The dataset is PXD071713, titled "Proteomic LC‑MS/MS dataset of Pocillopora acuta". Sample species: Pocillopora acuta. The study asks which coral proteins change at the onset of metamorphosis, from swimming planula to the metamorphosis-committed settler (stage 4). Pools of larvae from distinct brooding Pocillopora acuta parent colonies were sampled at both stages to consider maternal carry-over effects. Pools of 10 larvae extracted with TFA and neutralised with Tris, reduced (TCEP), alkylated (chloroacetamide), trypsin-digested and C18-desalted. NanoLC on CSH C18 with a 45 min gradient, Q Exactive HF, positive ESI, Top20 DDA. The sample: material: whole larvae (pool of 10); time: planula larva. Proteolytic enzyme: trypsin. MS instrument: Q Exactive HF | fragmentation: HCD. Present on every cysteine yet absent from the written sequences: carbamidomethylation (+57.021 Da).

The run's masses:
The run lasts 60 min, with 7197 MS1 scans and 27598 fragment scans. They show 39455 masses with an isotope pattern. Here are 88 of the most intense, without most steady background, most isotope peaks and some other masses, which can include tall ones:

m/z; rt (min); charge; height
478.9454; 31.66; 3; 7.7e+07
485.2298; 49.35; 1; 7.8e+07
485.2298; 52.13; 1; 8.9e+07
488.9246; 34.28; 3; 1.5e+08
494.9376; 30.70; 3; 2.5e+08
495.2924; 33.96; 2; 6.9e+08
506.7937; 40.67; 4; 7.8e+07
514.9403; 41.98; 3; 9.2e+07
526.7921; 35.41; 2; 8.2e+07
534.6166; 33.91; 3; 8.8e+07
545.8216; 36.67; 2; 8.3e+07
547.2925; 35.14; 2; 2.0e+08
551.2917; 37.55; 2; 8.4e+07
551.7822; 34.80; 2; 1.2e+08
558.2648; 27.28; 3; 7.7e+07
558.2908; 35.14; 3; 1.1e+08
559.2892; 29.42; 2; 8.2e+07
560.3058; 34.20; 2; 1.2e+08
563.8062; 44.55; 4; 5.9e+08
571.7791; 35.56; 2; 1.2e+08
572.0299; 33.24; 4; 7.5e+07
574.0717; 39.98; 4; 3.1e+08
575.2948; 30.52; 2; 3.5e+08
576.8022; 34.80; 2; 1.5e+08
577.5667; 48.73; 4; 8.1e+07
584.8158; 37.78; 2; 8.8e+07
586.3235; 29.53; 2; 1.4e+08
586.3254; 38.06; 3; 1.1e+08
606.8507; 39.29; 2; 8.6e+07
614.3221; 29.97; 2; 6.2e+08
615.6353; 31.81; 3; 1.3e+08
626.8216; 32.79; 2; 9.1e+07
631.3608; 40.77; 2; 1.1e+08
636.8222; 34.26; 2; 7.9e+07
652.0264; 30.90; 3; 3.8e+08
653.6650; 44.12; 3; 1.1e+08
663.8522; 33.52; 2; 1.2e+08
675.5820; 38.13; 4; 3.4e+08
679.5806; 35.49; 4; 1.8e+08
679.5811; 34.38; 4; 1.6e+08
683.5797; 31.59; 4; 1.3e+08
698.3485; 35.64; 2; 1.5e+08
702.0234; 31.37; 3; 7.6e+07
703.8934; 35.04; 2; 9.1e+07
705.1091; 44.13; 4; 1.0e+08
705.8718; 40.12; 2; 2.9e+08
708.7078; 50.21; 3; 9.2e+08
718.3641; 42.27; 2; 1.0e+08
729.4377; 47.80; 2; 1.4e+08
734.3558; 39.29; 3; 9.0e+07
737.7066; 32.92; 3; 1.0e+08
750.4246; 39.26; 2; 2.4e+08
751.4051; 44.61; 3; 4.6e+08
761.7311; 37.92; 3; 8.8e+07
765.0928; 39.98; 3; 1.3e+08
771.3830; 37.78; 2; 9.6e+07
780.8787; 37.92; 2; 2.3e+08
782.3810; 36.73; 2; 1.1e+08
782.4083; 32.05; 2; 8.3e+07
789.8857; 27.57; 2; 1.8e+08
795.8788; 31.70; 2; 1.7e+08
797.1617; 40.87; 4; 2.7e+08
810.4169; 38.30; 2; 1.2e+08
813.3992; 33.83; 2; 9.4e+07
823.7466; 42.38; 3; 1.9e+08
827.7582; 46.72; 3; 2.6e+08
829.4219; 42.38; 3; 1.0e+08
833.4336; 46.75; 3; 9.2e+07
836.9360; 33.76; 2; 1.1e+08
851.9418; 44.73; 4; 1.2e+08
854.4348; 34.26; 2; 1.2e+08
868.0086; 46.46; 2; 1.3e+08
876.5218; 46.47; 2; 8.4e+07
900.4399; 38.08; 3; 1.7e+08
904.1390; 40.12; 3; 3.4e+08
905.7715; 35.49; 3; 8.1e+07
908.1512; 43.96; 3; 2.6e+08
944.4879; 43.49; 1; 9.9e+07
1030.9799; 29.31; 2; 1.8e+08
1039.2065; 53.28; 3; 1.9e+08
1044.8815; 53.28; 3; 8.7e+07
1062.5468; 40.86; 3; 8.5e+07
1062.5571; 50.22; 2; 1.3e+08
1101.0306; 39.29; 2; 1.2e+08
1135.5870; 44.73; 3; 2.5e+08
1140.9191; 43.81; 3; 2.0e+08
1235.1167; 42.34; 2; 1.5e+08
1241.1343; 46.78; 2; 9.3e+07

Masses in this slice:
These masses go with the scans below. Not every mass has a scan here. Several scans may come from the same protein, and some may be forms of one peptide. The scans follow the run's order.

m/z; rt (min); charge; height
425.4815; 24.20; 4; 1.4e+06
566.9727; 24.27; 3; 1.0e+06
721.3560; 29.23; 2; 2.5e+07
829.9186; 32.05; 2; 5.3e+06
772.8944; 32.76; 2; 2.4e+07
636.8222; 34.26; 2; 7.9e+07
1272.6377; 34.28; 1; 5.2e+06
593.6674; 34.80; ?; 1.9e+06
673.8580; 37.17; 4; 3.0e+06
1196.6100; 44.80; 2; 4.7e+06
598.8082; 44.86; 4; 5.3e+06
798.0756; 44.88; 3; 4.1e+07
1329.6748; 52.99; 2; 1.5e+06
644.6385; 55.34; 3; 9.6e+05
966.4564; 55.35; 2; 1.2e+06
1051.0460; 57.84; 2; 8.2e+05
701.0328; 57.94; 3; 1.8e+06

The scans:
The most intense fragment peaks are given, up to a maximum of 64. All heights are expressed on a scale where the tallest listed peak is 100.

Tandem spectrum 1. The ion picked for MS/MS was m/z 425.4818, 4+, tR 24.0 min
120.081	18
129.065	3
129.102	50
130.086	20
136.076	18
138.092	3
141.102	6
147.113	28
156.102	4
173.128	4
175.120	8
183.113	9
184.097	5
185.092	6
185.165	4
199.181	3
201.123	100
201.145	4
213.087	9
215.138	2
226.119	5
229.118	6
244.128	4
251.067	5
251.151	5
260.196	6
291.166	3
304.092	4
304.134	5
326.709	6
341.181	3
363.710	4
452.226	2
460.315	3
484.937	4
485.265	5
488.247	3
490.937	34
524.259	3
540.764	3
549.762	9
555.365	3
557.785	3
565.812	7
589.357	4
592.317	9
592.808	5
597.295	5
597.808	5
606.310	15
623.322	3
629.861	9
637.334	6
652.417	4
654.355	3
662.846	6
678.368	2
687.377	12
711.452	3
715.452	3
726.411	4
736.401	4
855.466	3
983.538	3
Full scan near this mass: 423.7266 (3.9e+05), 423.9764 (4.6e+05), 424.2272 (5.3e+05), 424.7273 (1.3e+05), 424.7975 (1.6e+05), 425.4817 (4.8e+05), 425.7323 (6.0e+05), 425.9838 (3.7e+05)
Matches: {"DLPDKFKEHESLIK": 0.99}
Protein: CSC1/OSCA1-like 7TM region domain-containing protein (pdam_00007532, A0A3M6TGK1, Pocillopora damicornis)
Fragment matches: 201.123 is a2 | 129.102 is y1-H2O | 490.937 is y12+++ | 147.113 is y1 | 130.086 is y1-NH3 | 120.081 is imm(F) | 687.377 is y11++ | 629.861 is y10++ | 213.087 is int PD | 565.812 is y9++ | 185.092 is int PD-CO | 229.118 is b2 | 260.196 is y2 | 726.411 is y6 | 589.357 is y5 | 244.128 is int DK | 363.710 is y6++ | 460.315 is y4 | 488.247 is int PDKF | 983.538 is y8 | 341.181 is int PDK | 855.466 is y7 | 678.368 is y11-H2O++

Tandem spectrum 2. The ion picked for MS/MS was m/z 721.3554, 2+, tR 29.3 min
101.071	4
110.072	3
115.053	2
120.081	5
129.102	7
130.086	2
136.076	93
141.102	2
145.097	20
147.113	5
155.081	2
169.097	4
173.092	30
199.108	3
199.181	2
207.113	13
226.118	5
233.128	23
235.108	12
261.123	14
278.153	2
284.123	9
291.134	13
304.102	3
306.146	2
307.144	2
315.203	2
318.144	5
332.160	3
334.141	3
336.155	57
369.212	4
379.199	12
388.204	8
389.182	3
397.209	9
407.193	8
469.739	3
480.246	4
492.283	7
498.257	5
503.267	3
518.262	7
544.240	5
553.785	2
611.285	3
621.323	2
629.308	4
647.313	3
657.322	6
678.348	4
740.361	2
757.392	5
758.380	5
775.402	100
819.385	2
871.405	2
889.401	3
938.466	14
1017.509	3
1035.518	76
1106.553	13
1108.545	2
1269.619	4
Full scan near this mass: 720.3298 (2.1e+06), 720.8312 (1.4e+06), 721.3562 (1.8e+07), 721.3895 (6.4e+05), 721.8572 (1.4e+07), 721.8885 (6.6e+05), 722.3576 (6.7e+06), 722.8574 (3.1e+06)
Matches: {"TAYAPYPGEITMK": 0.99}
Protein: Uncharacterized protein (pdam_00012414, A0A3M6TZ40, Pocillopora damicornis)
Fragment matches: 775.402 is y7 | 136.076 is imm(Y) | 1035.518 is y9 | 336.155 is b3 | 173.092 is b2 | 145.097 is a2 | 261.123 is y2-NH3 | 938.466 is y8 | 1106.553 is y10 | 207.113 is int AY-CO | 235.108 is int AY | 379.199 is y3 | 397.209 is int PGEI | 284.123 is int PGE | 388.204 is y7++ | 407.193 is b4 | 129.102 is y1-H2O | 518.262 is y9++ | 492.283 is y4 | 657.322 is int PYPGEI | 758.380 is y7-NH3 | 318.144 is b3-H2O | 498.257 is int PGEIT | 147.113 is y1 | 544.240 is int PYPGE | 757.392 is y7-H2O | 1269.619 is y11 | 169.097 is int AP | 678.348 is y6 | 332.160 is int YAP | 389.182 is b4-H2O | 1017.509 is y9-H2O | 469.739 is y8++ | 306.146 is int AYA | 553.785 is y10++ | 130.086 is y1-NH3 | 141.102 is int AP-CO | 278.153 is y2 | 621.323 is y5 | 155.081 is b2-H2O

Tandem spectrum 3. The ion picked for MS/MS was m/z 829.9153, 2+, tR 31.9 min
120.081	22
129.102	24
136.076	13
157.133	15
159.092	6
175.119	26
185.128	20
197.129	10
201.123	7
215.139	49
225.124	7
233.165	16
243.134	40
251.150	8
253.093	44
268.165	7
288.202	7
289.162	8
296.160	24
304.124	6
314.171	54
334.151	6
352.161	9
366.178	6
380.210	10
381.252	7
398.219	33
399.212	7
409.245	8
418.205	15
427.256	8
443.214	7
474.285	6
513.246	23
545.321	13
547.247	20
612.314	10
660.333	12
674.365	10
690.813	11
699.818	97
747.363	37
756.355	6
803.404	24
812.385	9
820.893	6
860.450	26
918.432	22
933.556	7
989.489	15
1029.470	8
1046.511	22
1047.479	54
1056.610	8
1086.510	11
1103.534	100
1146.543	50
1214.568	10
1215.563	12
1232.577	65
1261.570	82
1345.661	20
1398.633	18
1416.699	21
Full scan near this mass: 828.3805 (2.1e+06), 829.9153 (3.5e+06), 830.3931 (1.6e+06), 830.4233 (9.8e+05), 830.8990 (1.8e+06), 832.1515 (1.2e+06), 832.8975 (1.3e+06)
Matches: {"EIALEGGELSIEERN": 0.99}
Protein: 14-3-3 domain-containing protein (pdam_00013981, A0A3M6TIC7, Pocillopora damicornis)
Fragment matches: 1103.534 is y10 | 1232.577 is y11 | 314.171 is b3 | 215.139 is a2 | 243.134 is b2 | 747.363 is y6 | 860.450 is y7 | 296.160 is b3-H2O | 1046.511 is y9 | 1416.699 is y13 | 547.247 is y4 | 185.128 is int IA | 1345.661 is y12 | 157.133 is int IA-CO | 989.489 is y8 | 418.205 is y3 | 1215.563 is y11-H2O isotope | 660.333 is y5 | 1086.510 is y10-NH3 | 1214.568 is y11-H2O | 289.162 is y2 | 409.245 is b4-H2O | 427.256 is b4 | 225.124 is b2-H2O | 201.123 is int LS

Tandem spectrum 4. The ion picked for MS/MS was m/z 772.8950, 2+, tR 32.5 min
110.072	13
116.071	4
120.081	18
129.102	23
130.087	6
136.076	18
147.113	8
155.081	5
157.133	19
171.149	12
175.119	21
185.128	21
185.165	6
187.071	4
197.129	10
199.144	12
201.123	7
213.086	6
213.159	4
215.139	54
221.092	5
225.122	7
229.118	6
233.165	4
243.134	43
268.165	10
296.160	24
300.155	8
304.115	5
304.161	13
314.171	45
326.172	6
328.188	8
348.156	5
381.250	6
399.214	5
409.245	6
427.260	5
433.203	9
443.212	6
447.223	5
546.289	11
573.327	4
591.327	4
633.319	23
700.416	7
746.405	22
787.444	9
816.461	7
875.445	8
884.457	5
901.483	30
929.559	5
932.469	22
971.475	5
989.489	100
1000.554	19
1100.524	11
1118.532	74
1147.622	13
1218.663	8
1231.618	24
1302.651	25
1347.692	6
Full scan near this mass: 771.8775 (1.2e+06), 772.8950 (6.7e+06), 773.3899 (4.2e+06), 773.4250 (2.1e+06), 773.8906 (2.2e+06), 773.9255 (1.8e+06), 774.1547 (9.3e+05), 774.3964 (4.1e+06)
Relative to scan 3, this peptide measures about 114.04 Da lighter. The peaks in common include that scan's b2 and b3. Moved by the same mass: that scan's y2 to 175.119 (y1 here), y3 to 304.161 (y2 here), y4 to 433.203 (y3 here), y5 to 546.289 (y4 here), y6 to 633.319 (y5 here).
Matches: {"EIALEGGELSIEER": 0.99}
Protein: 14-3-3 domain-containing protein (pdam_00013981, A0A3M6TIC7, Pocillopora damicornis)
Fragment matches: 989.489 is y9 | 1118.532 is y10 | 215.139 is a2 | 314.171 is b3 | 243.134 is b2 | 1302.651 is y12 | 1231.618 is y11 | 296.160 is b3-H2O | 633.319 is y5 | 746.405 is y6 | 932.469 is y8 | 185.128 is int IA | 175.119 is y1 | 157.133 is int IA-CO | 304.161 is y2 | 1100.524 is y10-H2O | 546.289 is y4 | 433.203 is y3 | 875.445 is y7 | 300.155 is int LEG | 201.123 is int LS | 225.122 is b2-H2O | 409.245 is b4-H2O | 971.475 is y9-H2O | 187.071 is int EG

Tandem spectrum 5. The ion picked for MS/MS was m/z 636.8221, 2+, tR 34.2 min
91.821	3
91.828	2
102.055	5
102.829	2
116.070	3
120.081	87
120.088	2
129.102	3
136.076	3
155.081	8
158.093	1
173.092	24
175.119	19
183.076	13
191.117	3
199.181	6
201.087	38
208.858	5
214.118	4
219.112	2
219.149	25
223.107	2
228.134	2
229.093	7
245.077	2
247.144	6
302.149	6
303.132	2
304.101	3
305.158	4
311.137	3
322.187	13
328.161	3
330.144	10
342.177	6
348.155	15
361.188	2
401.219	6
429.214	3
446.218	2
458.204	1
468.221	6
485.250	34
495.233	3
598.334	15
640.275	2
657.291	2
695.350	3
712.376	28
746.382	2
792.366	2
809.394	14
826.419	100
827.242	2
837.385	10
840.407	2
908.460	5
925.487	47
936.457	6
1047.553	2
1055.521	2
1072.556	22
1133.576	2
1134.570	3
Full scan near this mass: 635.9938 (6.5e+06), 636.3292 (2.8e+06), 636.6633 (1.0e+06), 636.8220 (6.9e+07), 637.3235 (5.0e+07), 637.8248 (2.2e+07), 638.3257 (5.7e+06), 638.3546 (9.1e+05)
Matches: {"EAFVNNIYFR": 0.99}
Protein: Uncharacterized protein (pdam_00012414, A0A3M6TZ40, Pocillopora damicornis)
Fragment matches: 826.419 is y6 | 120.081 is imm(F) | 925.487 is y7 | 201.087 is b2 | 485.250 is y3 | 712.376 is y5 | 219.149 is int FV-CO | 173.092 is a2 | 1072.556 is y8 | 175.119 is y1 | 598.334 is y4 | 348.155 is b3 | 809.394 is y6-NH3 | 322.187 is y2 | 183.076 is b2-H2O | 330.144 is b3-H2O | 229.093 is int NN | 342.177 is int NNI | 247.144 is int FV | 468.221 is y3-NH3 | 908.460 is y7-NH3 | 102.055 is a1 | 305.158 is y2-NH3 | 214.118 is int VN | 429.214 is b4-H2O | 191.117 is int AF-CO | 328.161 is int VNN | 695.350 is y5-NH3 | 136.076 is imm(Y) | 311.137 is int YF | 219.112 is int AF | 361.188 is int FVN | 1055.521 is y8-NH3 | 228.134 is int NI | 158.093 is y1-NH3

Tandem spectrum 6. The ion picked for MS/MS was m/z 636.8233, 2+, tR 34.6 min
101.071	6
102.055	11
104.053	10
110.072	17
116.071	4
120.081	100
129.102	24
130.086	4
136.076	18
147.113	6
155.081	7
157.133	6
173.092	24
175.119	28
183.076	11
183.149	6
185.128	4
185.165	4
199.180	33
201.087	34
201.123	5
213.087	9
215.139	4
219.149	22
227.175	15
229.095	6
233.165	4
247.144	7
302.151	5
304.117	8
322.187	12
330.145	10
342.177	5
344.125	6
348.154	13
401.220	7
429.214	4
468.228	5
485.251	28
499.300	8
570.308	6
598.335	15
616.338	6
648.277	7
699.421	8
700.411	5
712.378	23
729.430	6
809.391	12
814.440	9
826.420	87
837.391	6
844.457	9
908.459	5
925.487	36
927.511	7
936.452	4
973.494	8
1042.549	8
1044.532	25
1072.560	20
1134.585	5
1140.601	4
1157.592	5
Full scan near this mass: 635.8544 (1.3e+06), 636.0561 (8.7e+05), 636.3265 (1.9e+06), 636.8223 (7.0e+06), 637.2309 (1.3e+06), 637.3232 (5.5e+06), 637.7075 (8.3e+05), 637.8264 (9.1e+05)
The same precursor as scan 5 and at about the same time. The peaks in common include that scan's y1, y2, y3, y4, y5, y6, y7 and y8.
Matches: {"EAFVNNIYFR": 0.99}
Protein: Uncharacterized protein (pdam_00012414, A0A3M6TZ40, Pocillopora damicornis)
Fragment matches: 120.081 is imm(F) | 826.420 is y6 | 925.487 is y7 | 201.087 is b2 | 175.119 is y1 | 485.251 is y3 | 173.092 is a2 | 712.378 is y5 | 219.149 is int FV-CO | 1072.560 is y8 | 136.076 is imm(Y) | 598.335 is y4 | 348.154 is b3 | 322.187 is y2 | 809.391 is y6-NH3 | 183.076 is b2-H2O | 102.055 is a1 | 330.145 is b3-H2O | 247.144 is int FV | 229.095 is int NN | 908.459 is y7-NH3 | 342.177 is int NNI | 468.228 is y3-NH3 | 429.214 is b4-H2O

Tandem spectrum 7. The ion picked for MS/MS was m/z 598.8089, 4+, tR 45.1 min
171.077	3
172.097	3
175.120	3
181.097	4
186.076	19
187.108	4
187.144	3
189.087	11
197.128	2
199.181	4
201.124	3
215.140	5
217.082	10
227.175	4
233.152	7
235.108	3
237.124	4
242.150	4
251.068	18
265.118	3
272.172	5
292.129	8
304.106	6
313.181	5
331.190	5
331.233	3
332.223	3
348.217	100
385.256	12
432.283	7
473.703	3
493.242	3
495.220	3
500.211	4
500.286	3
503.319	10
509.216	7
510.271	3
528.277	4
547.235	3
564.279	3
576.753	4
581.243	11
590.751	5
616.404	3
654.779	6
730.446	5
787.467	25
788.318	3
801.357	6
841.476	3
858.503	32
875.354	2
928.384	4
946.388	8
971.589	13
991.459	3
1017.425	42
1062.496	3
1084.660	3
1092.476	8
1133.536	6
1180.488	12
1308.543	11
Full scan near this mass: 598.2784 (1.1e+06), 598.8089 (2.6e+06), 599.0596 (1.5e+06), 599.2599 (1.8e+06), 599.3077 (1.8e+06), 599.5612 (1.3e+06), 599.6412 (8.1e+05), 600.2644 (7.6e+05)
Matches: {"SEFTDHASAAYQILAGNLATAIK": 0.99}
Protein: Uncharacterized protein (pdam_00012414, A0A3M6TZ40, Pocillopora damicornis)
Fragment matches: 1017.425 is b10 | 858.503 is y9 | 787.467 is y8 | 971.589 is y10 | 1180.488 is b11 | 189.087 is a2 | 1308.543 is b12 | 503.319 is y5 | 217.082 is b2 | 292.129 is int YQ | 946.388 is b9 | 509.216 is b10++ | 432.283 is y4 | 654.779 is b12++ | 730.446 is y7 | 590.751 is b11++ | 928.384 is b9-H2O | 500.211 is b10-H2O++ | 199.181 is int IL-CO | 227.175 is int IL | 242.150 is int QI | 616.404 is y6 | 841.476 is y9-NH3 | 1084.660 is y11 | 331.233 is y3 | 788.318 is b7 | 473.703 is b9++ | 235.108 is int AY | 875.354 is b8

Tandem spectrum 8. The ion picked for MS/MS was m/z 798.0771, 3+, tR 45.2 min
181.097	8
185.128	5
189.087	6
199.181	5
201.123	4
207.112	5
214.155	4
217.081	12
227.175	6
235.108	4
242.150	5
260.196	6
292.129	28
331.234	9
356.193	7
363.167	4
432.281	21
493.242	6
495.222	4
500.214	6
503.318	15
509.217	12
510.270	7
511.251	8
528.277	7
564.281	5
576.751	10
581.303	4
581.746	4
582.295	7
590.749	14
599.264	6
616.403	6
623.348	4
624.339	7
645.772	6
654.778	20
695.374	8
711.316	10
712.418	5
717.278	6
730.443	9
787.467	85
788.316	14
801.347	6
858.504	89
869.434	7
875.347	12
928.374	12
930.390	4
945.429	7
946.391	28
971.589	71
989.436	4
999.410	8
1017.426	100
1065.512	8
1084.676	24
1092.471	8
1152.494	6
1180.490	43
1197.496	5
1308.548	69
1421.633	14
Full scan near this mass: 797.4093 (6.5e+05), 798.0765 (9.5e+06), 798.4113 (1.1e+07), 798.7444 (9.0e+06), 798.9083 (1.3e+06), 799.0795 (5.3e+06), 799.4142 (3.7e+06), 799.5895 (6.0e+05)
The same neutral mass as scan 7, at another charge and at about the same time. Shared peaks include scan 7's y4, y5, y6, y7, y8, y9, y10 and y11.
Matches: {"SEFTDHASAAYQILAGNLATAIK": 0.99}
Protein: Uncharacterized protein (pdam_00012414, A0A3M6TZ40, Pocillopora damicornis)
Fragment matches: 1017.426 is b10 | 858.504 is y9 | 787.467 is y8 | 971.589 is y10 | 1308.548 is b12 | 1180.490 is b11 | 946.391 is b9 | 292.129 is int YQ | 1084.676 is y11 | 432.281 is y4 | 654.778 is b12++ | 503.318 is y5 | 1421.633 is b13 | 788.316 is b7 | 590.749 is b11++ | 928.374 is b9-H2O | 875.347 is b8 | 217.081 is b2 | 509.217 is b10++ | 711.316 is b13++ | 331.234 is y3 | 730.443 is y7 | 999.410 is b10-H2O | 356.193 is int LAGN | 717.278 is b6 | 189.087 is a2 | 616.403 is y6 | 500.214 is b10-H2O++ | 1152.494 is a11 | 645.772 is b12-H2O++ | 227.175 is int IL | 260.196 is y2 | 199.181 is int IL-CO | 242.150 is int QI | 207.112 is int AY-CO | 185.128 is int LA | 989.436 is a10 | 235.108 is int AY | 581.746 is b11-H2O++ | 214.155 is int QI-CO | 363.167 is int AYQ

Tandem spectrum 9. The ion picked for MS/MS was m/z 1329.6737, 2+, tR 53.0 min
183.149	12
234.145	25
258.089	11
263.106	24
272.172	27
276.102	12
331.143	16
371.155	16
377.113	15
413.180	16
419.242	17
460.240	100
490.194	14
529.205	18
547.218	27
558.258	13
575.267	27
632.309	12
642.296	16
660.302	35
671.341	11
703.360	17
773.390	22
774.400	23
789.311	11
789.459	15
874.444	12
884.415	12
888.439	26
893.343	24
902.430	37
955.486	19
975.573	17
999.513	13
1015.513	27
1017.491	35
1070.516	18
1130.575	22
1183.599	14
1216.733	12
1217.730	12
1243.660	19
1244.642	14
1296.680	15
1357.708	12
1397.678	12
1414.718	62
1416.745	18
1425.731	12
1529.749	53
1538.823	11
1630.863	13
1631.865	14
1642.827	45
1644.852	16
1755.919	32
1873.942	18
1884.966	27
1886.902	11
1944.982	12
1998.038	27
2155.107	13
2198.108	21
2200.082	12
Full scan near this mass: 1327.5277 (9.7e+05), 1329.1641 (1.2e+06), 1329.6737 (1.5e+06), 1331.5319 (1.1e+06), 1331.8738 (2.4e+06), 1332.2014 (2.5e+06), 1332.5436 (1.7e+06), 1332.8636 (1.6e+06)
Matches: {"GICSEILELLDGNLIENAKDPESK with an M+1 precursor": 0.99}
Protein: 14-3-3 domain-containing protein (pdam_00013981, A0A3M6TIC7, Pocillopora damicornis)
Fragment matches: 460.240 is y4 | 1414.718 is y13 | 1529.749 is y14 | 1642.827 is y15 | 902.430 is b8 | 1017.491 is y9 | 660.302 is b6 | 1755.919 is y16 | 1015.513 is b9 | 1884.966 is y17 | 547.218 is b5 | 1998.038 is y18 | 575.267 is y5 | 888.439 is y8 | 234.145 is y2 | 774.400 is y7 | 1130.575 is y10 | 773.390 is b7 | 2198.108 is b20 | 1243.660 is y11 | 529.205 is b5-H2O | 703.360 is y6 | 331.143 is b3 | 642.296 is b6-H2O | 377.113 is int CSE | 490.194 is int ICSE | 999.513 is y18++ | 632.309 is a6 | 884.415 is b8-H2O | 1357.708 is y12 | 1397.678 is b13-NH3

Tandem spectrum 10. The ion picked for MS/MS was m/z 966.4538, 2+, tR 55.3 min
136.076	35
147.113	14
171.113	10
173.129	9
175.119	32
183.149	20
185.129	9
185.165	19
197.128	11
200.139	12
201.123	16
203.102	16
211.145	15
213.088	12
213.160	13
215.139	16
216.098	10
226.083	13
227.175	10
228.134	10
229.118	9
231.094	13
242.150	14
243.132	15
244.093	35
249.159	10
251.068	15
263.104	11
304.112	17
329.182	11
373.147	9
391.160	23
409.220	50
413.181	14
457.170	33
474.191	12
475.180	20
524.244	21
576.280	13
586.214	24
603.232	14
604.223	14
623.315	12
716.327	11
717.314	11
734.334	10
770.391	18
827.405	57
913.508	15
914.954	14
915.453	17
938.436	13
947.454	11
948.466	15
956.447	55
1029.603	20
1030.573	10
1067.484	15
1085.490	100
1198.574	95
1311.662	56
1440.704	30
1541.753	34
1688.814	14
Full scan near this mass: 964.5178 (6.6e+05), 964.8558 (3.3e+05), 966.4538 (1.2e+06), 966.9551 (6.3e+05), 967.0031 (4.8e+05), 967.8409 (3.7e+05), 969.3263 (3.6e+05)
Matches: {"QDFTELLEEGFVDSFR": 0.99}
Protein: DNA repair nuclease/redox regulator APEX1 (pdam_00021370, A0A3M6UGN3, Pocillopora damicornis)
Fragment matches: 1085.490 is y9 | 1198.574 is y10 | 827.405 is y7 | 1311.662 is y11 | 956.447 is y8 | 409.220 is y3 | 244.093 is b2 | 1541.753 is y13 | 175.119 is y1 | 1440.704 is y12 | 391.160 is b3 | 524.244 is y4 | 475.180 is b4-NH3 | 770.391 is y6 | 215.139 is int EL-CO | 243.132 is int EL | 1067.484 is y9-H2O | 1688.814 is y14 | 604.223 is b5-NH3 | 938.436 is y8-H2O | 226.083 is b2-H2O | 623.315 is y5 | 717.314 is b6-NH3 | 716.327 is b6-H2O | 263.104 is int DF | 734.334 is b6 | 227.175 is int LL | 216.098 is a2 | 373.147 is b3-H2O

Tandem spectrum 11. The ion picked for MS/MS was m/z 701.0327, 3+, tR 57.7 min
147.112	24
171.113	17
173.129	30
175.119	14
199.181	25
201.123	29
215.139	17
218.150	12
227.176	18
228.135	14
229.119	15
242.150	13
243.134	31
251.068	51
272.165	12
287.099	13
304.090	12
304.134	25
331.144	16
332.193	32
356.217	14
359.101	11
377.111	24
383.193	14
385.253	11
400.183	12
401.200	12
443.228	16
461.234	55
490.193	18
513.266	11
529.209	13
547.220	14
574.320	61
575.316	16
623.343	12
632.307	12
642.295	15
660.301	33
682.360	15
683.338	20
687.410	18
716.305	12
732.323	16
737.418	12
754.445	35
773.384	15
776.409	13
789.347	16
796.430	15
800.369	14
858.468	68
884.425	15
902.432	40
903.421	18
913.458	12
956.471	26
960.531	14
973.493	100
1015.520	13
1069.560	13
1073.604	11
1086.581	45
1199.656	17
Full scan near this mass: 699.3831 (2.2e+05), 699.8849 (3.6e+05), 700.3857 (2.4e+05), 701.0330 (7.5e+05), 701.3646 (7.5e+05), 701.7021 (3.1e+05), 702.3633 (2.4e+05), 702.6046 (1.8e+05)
Matches: {"GICSEILELLDGNLIENAK": 0.99}
Protein: 14-3-3 domain-containing protein (pdam_00013981, A0A3M6TIC7, Pocillopora damicornis)
Fragment matches: 973.493 is y9 | 858.468 is y8 | 574.320 is y5 | 461.234 is y4 | 1086.581 is y10 | 902.432 is b8 | 660.301 is b6 | 332.193 is y3 | 243.134 is int EI | 201.123 is y2-NH3 | 956.471 is y9-NH3 | 199.181 is int IL-CO | 147.112 is y1 | 377.111 is int CSE | 687.410 is y6 | 490.193 is int ICSE | 227.176 is int IL | 1199.656 is y11 | 215.139 is int EI-CO | 171.113 is b2 | 443.228 is y4-H2O | 331.144 is b3 | 773.384 is b7 | 229.119 is int LD | 884.425 is b8-H2O | 642.295 is b6-H2O | 547.220 is b5 | 356.217 is int EIL | 228.135 is int NL | 1069.560 is y10-NH3 | 1015.520 is b9 | 529.209 is b5-H2O | 287.099 is int DGN | 400.183 is int LDGN | 218.150 is y2 | 632.307 is a6 | 359.101 is int CSE-H2O

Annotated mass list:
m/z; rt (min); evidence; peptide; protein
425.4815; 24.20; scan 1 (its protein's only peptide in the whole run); DLPDKFKEHESLIK; CSC1/OSCA1-like 7TM region domain-containing protein (A0A3M6TGK1) (rests on one peptide)
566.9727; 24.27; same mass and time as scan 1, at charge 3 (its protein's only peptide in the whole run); DLPDKFKEHESLIK; CSC1/OSCA1-like 7TM region domain-containing protein (A0A3M6TGK1) (rests on one peptide)
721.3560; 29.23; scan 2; TAYAPYPGEITMK; Uncharacterized protein (A0A3M6TZ40)
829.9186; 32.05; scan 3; EIALEGGELSIEERN; 14-3-3 domain-containing protein (A0A3M6TIC7)
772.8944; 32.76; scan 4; EIALEGGELSIEER; 14-3-3 domain-containing protein (A0A3M6TIC7)
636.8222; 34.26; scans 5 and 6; EAFVNNIYFR; Uncharacterized protein (A0A3M6TZ40)
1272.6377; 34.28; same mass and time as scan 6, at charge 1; EAFVNNIYFR; Uncharacterized protein (A0A3M6TZ40)
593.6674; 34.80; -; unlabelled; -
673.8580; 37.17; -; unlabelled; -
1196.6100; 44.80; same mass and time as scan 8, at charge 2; SEFTDHASAAYQILAGNLATAIK; Uncharacterized protein (A0A3M6TZ40)
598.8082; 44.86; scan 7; SEFTDHASAAYQILAGNLATAIK; Uncharacterized protein (A0A3M6TZ40)
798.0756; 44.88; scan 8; SEFTDHASAAYQILAGNLATAIK; Uncharacterized protein (A0A3M6TZ40)
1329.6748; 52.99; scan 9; GICSEILELLDGNLIENAKDPESK with an M+1 precursor; 14-3-3 domain-containing protein (A0A3M6TIC7)
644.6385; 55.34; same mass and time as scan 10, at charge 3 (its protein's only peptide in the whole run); QDFTELLEEGFVDSFR; DNA repair nuclease/redox regulator APEX1 (A0A3M6UGN3) (rests on one peptide)
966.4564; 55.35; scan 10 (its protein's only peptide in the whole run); QDFTELLEEGFVDSFR; DNA repair nuclease/redox regulator APEX1 (A0A3M6UGN3) (rests on one peptide)
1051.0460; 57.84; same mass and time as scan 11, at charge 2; GICSEILELLDGNLIENAK; 14-3-3 domain-containing protein (A0A3M6TIC7)
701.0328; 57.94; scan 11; GICSEILELLDGNLIENAK; 14-3-3 domain-containing protein (A0A3M6TIC7)

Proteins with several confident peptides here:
- Scans 2, 5, 6, 7 and 8: 3 peptides of Uncharacterized protein (pdam_00012414, A0A3M6TZ40, Pocillopora damicornis). These scans cover residues 125-137, 144-166 and 172-181 of its 254 residues.
- Scans 3, 4, 9 and 11: 4 peptides of 14-3-3 domain-containing protein (pdam_00013981, A0A3M6TIC7, Pocillopora damicornis). These scans cover residues 29-43 and 92-115 of its 381 residues.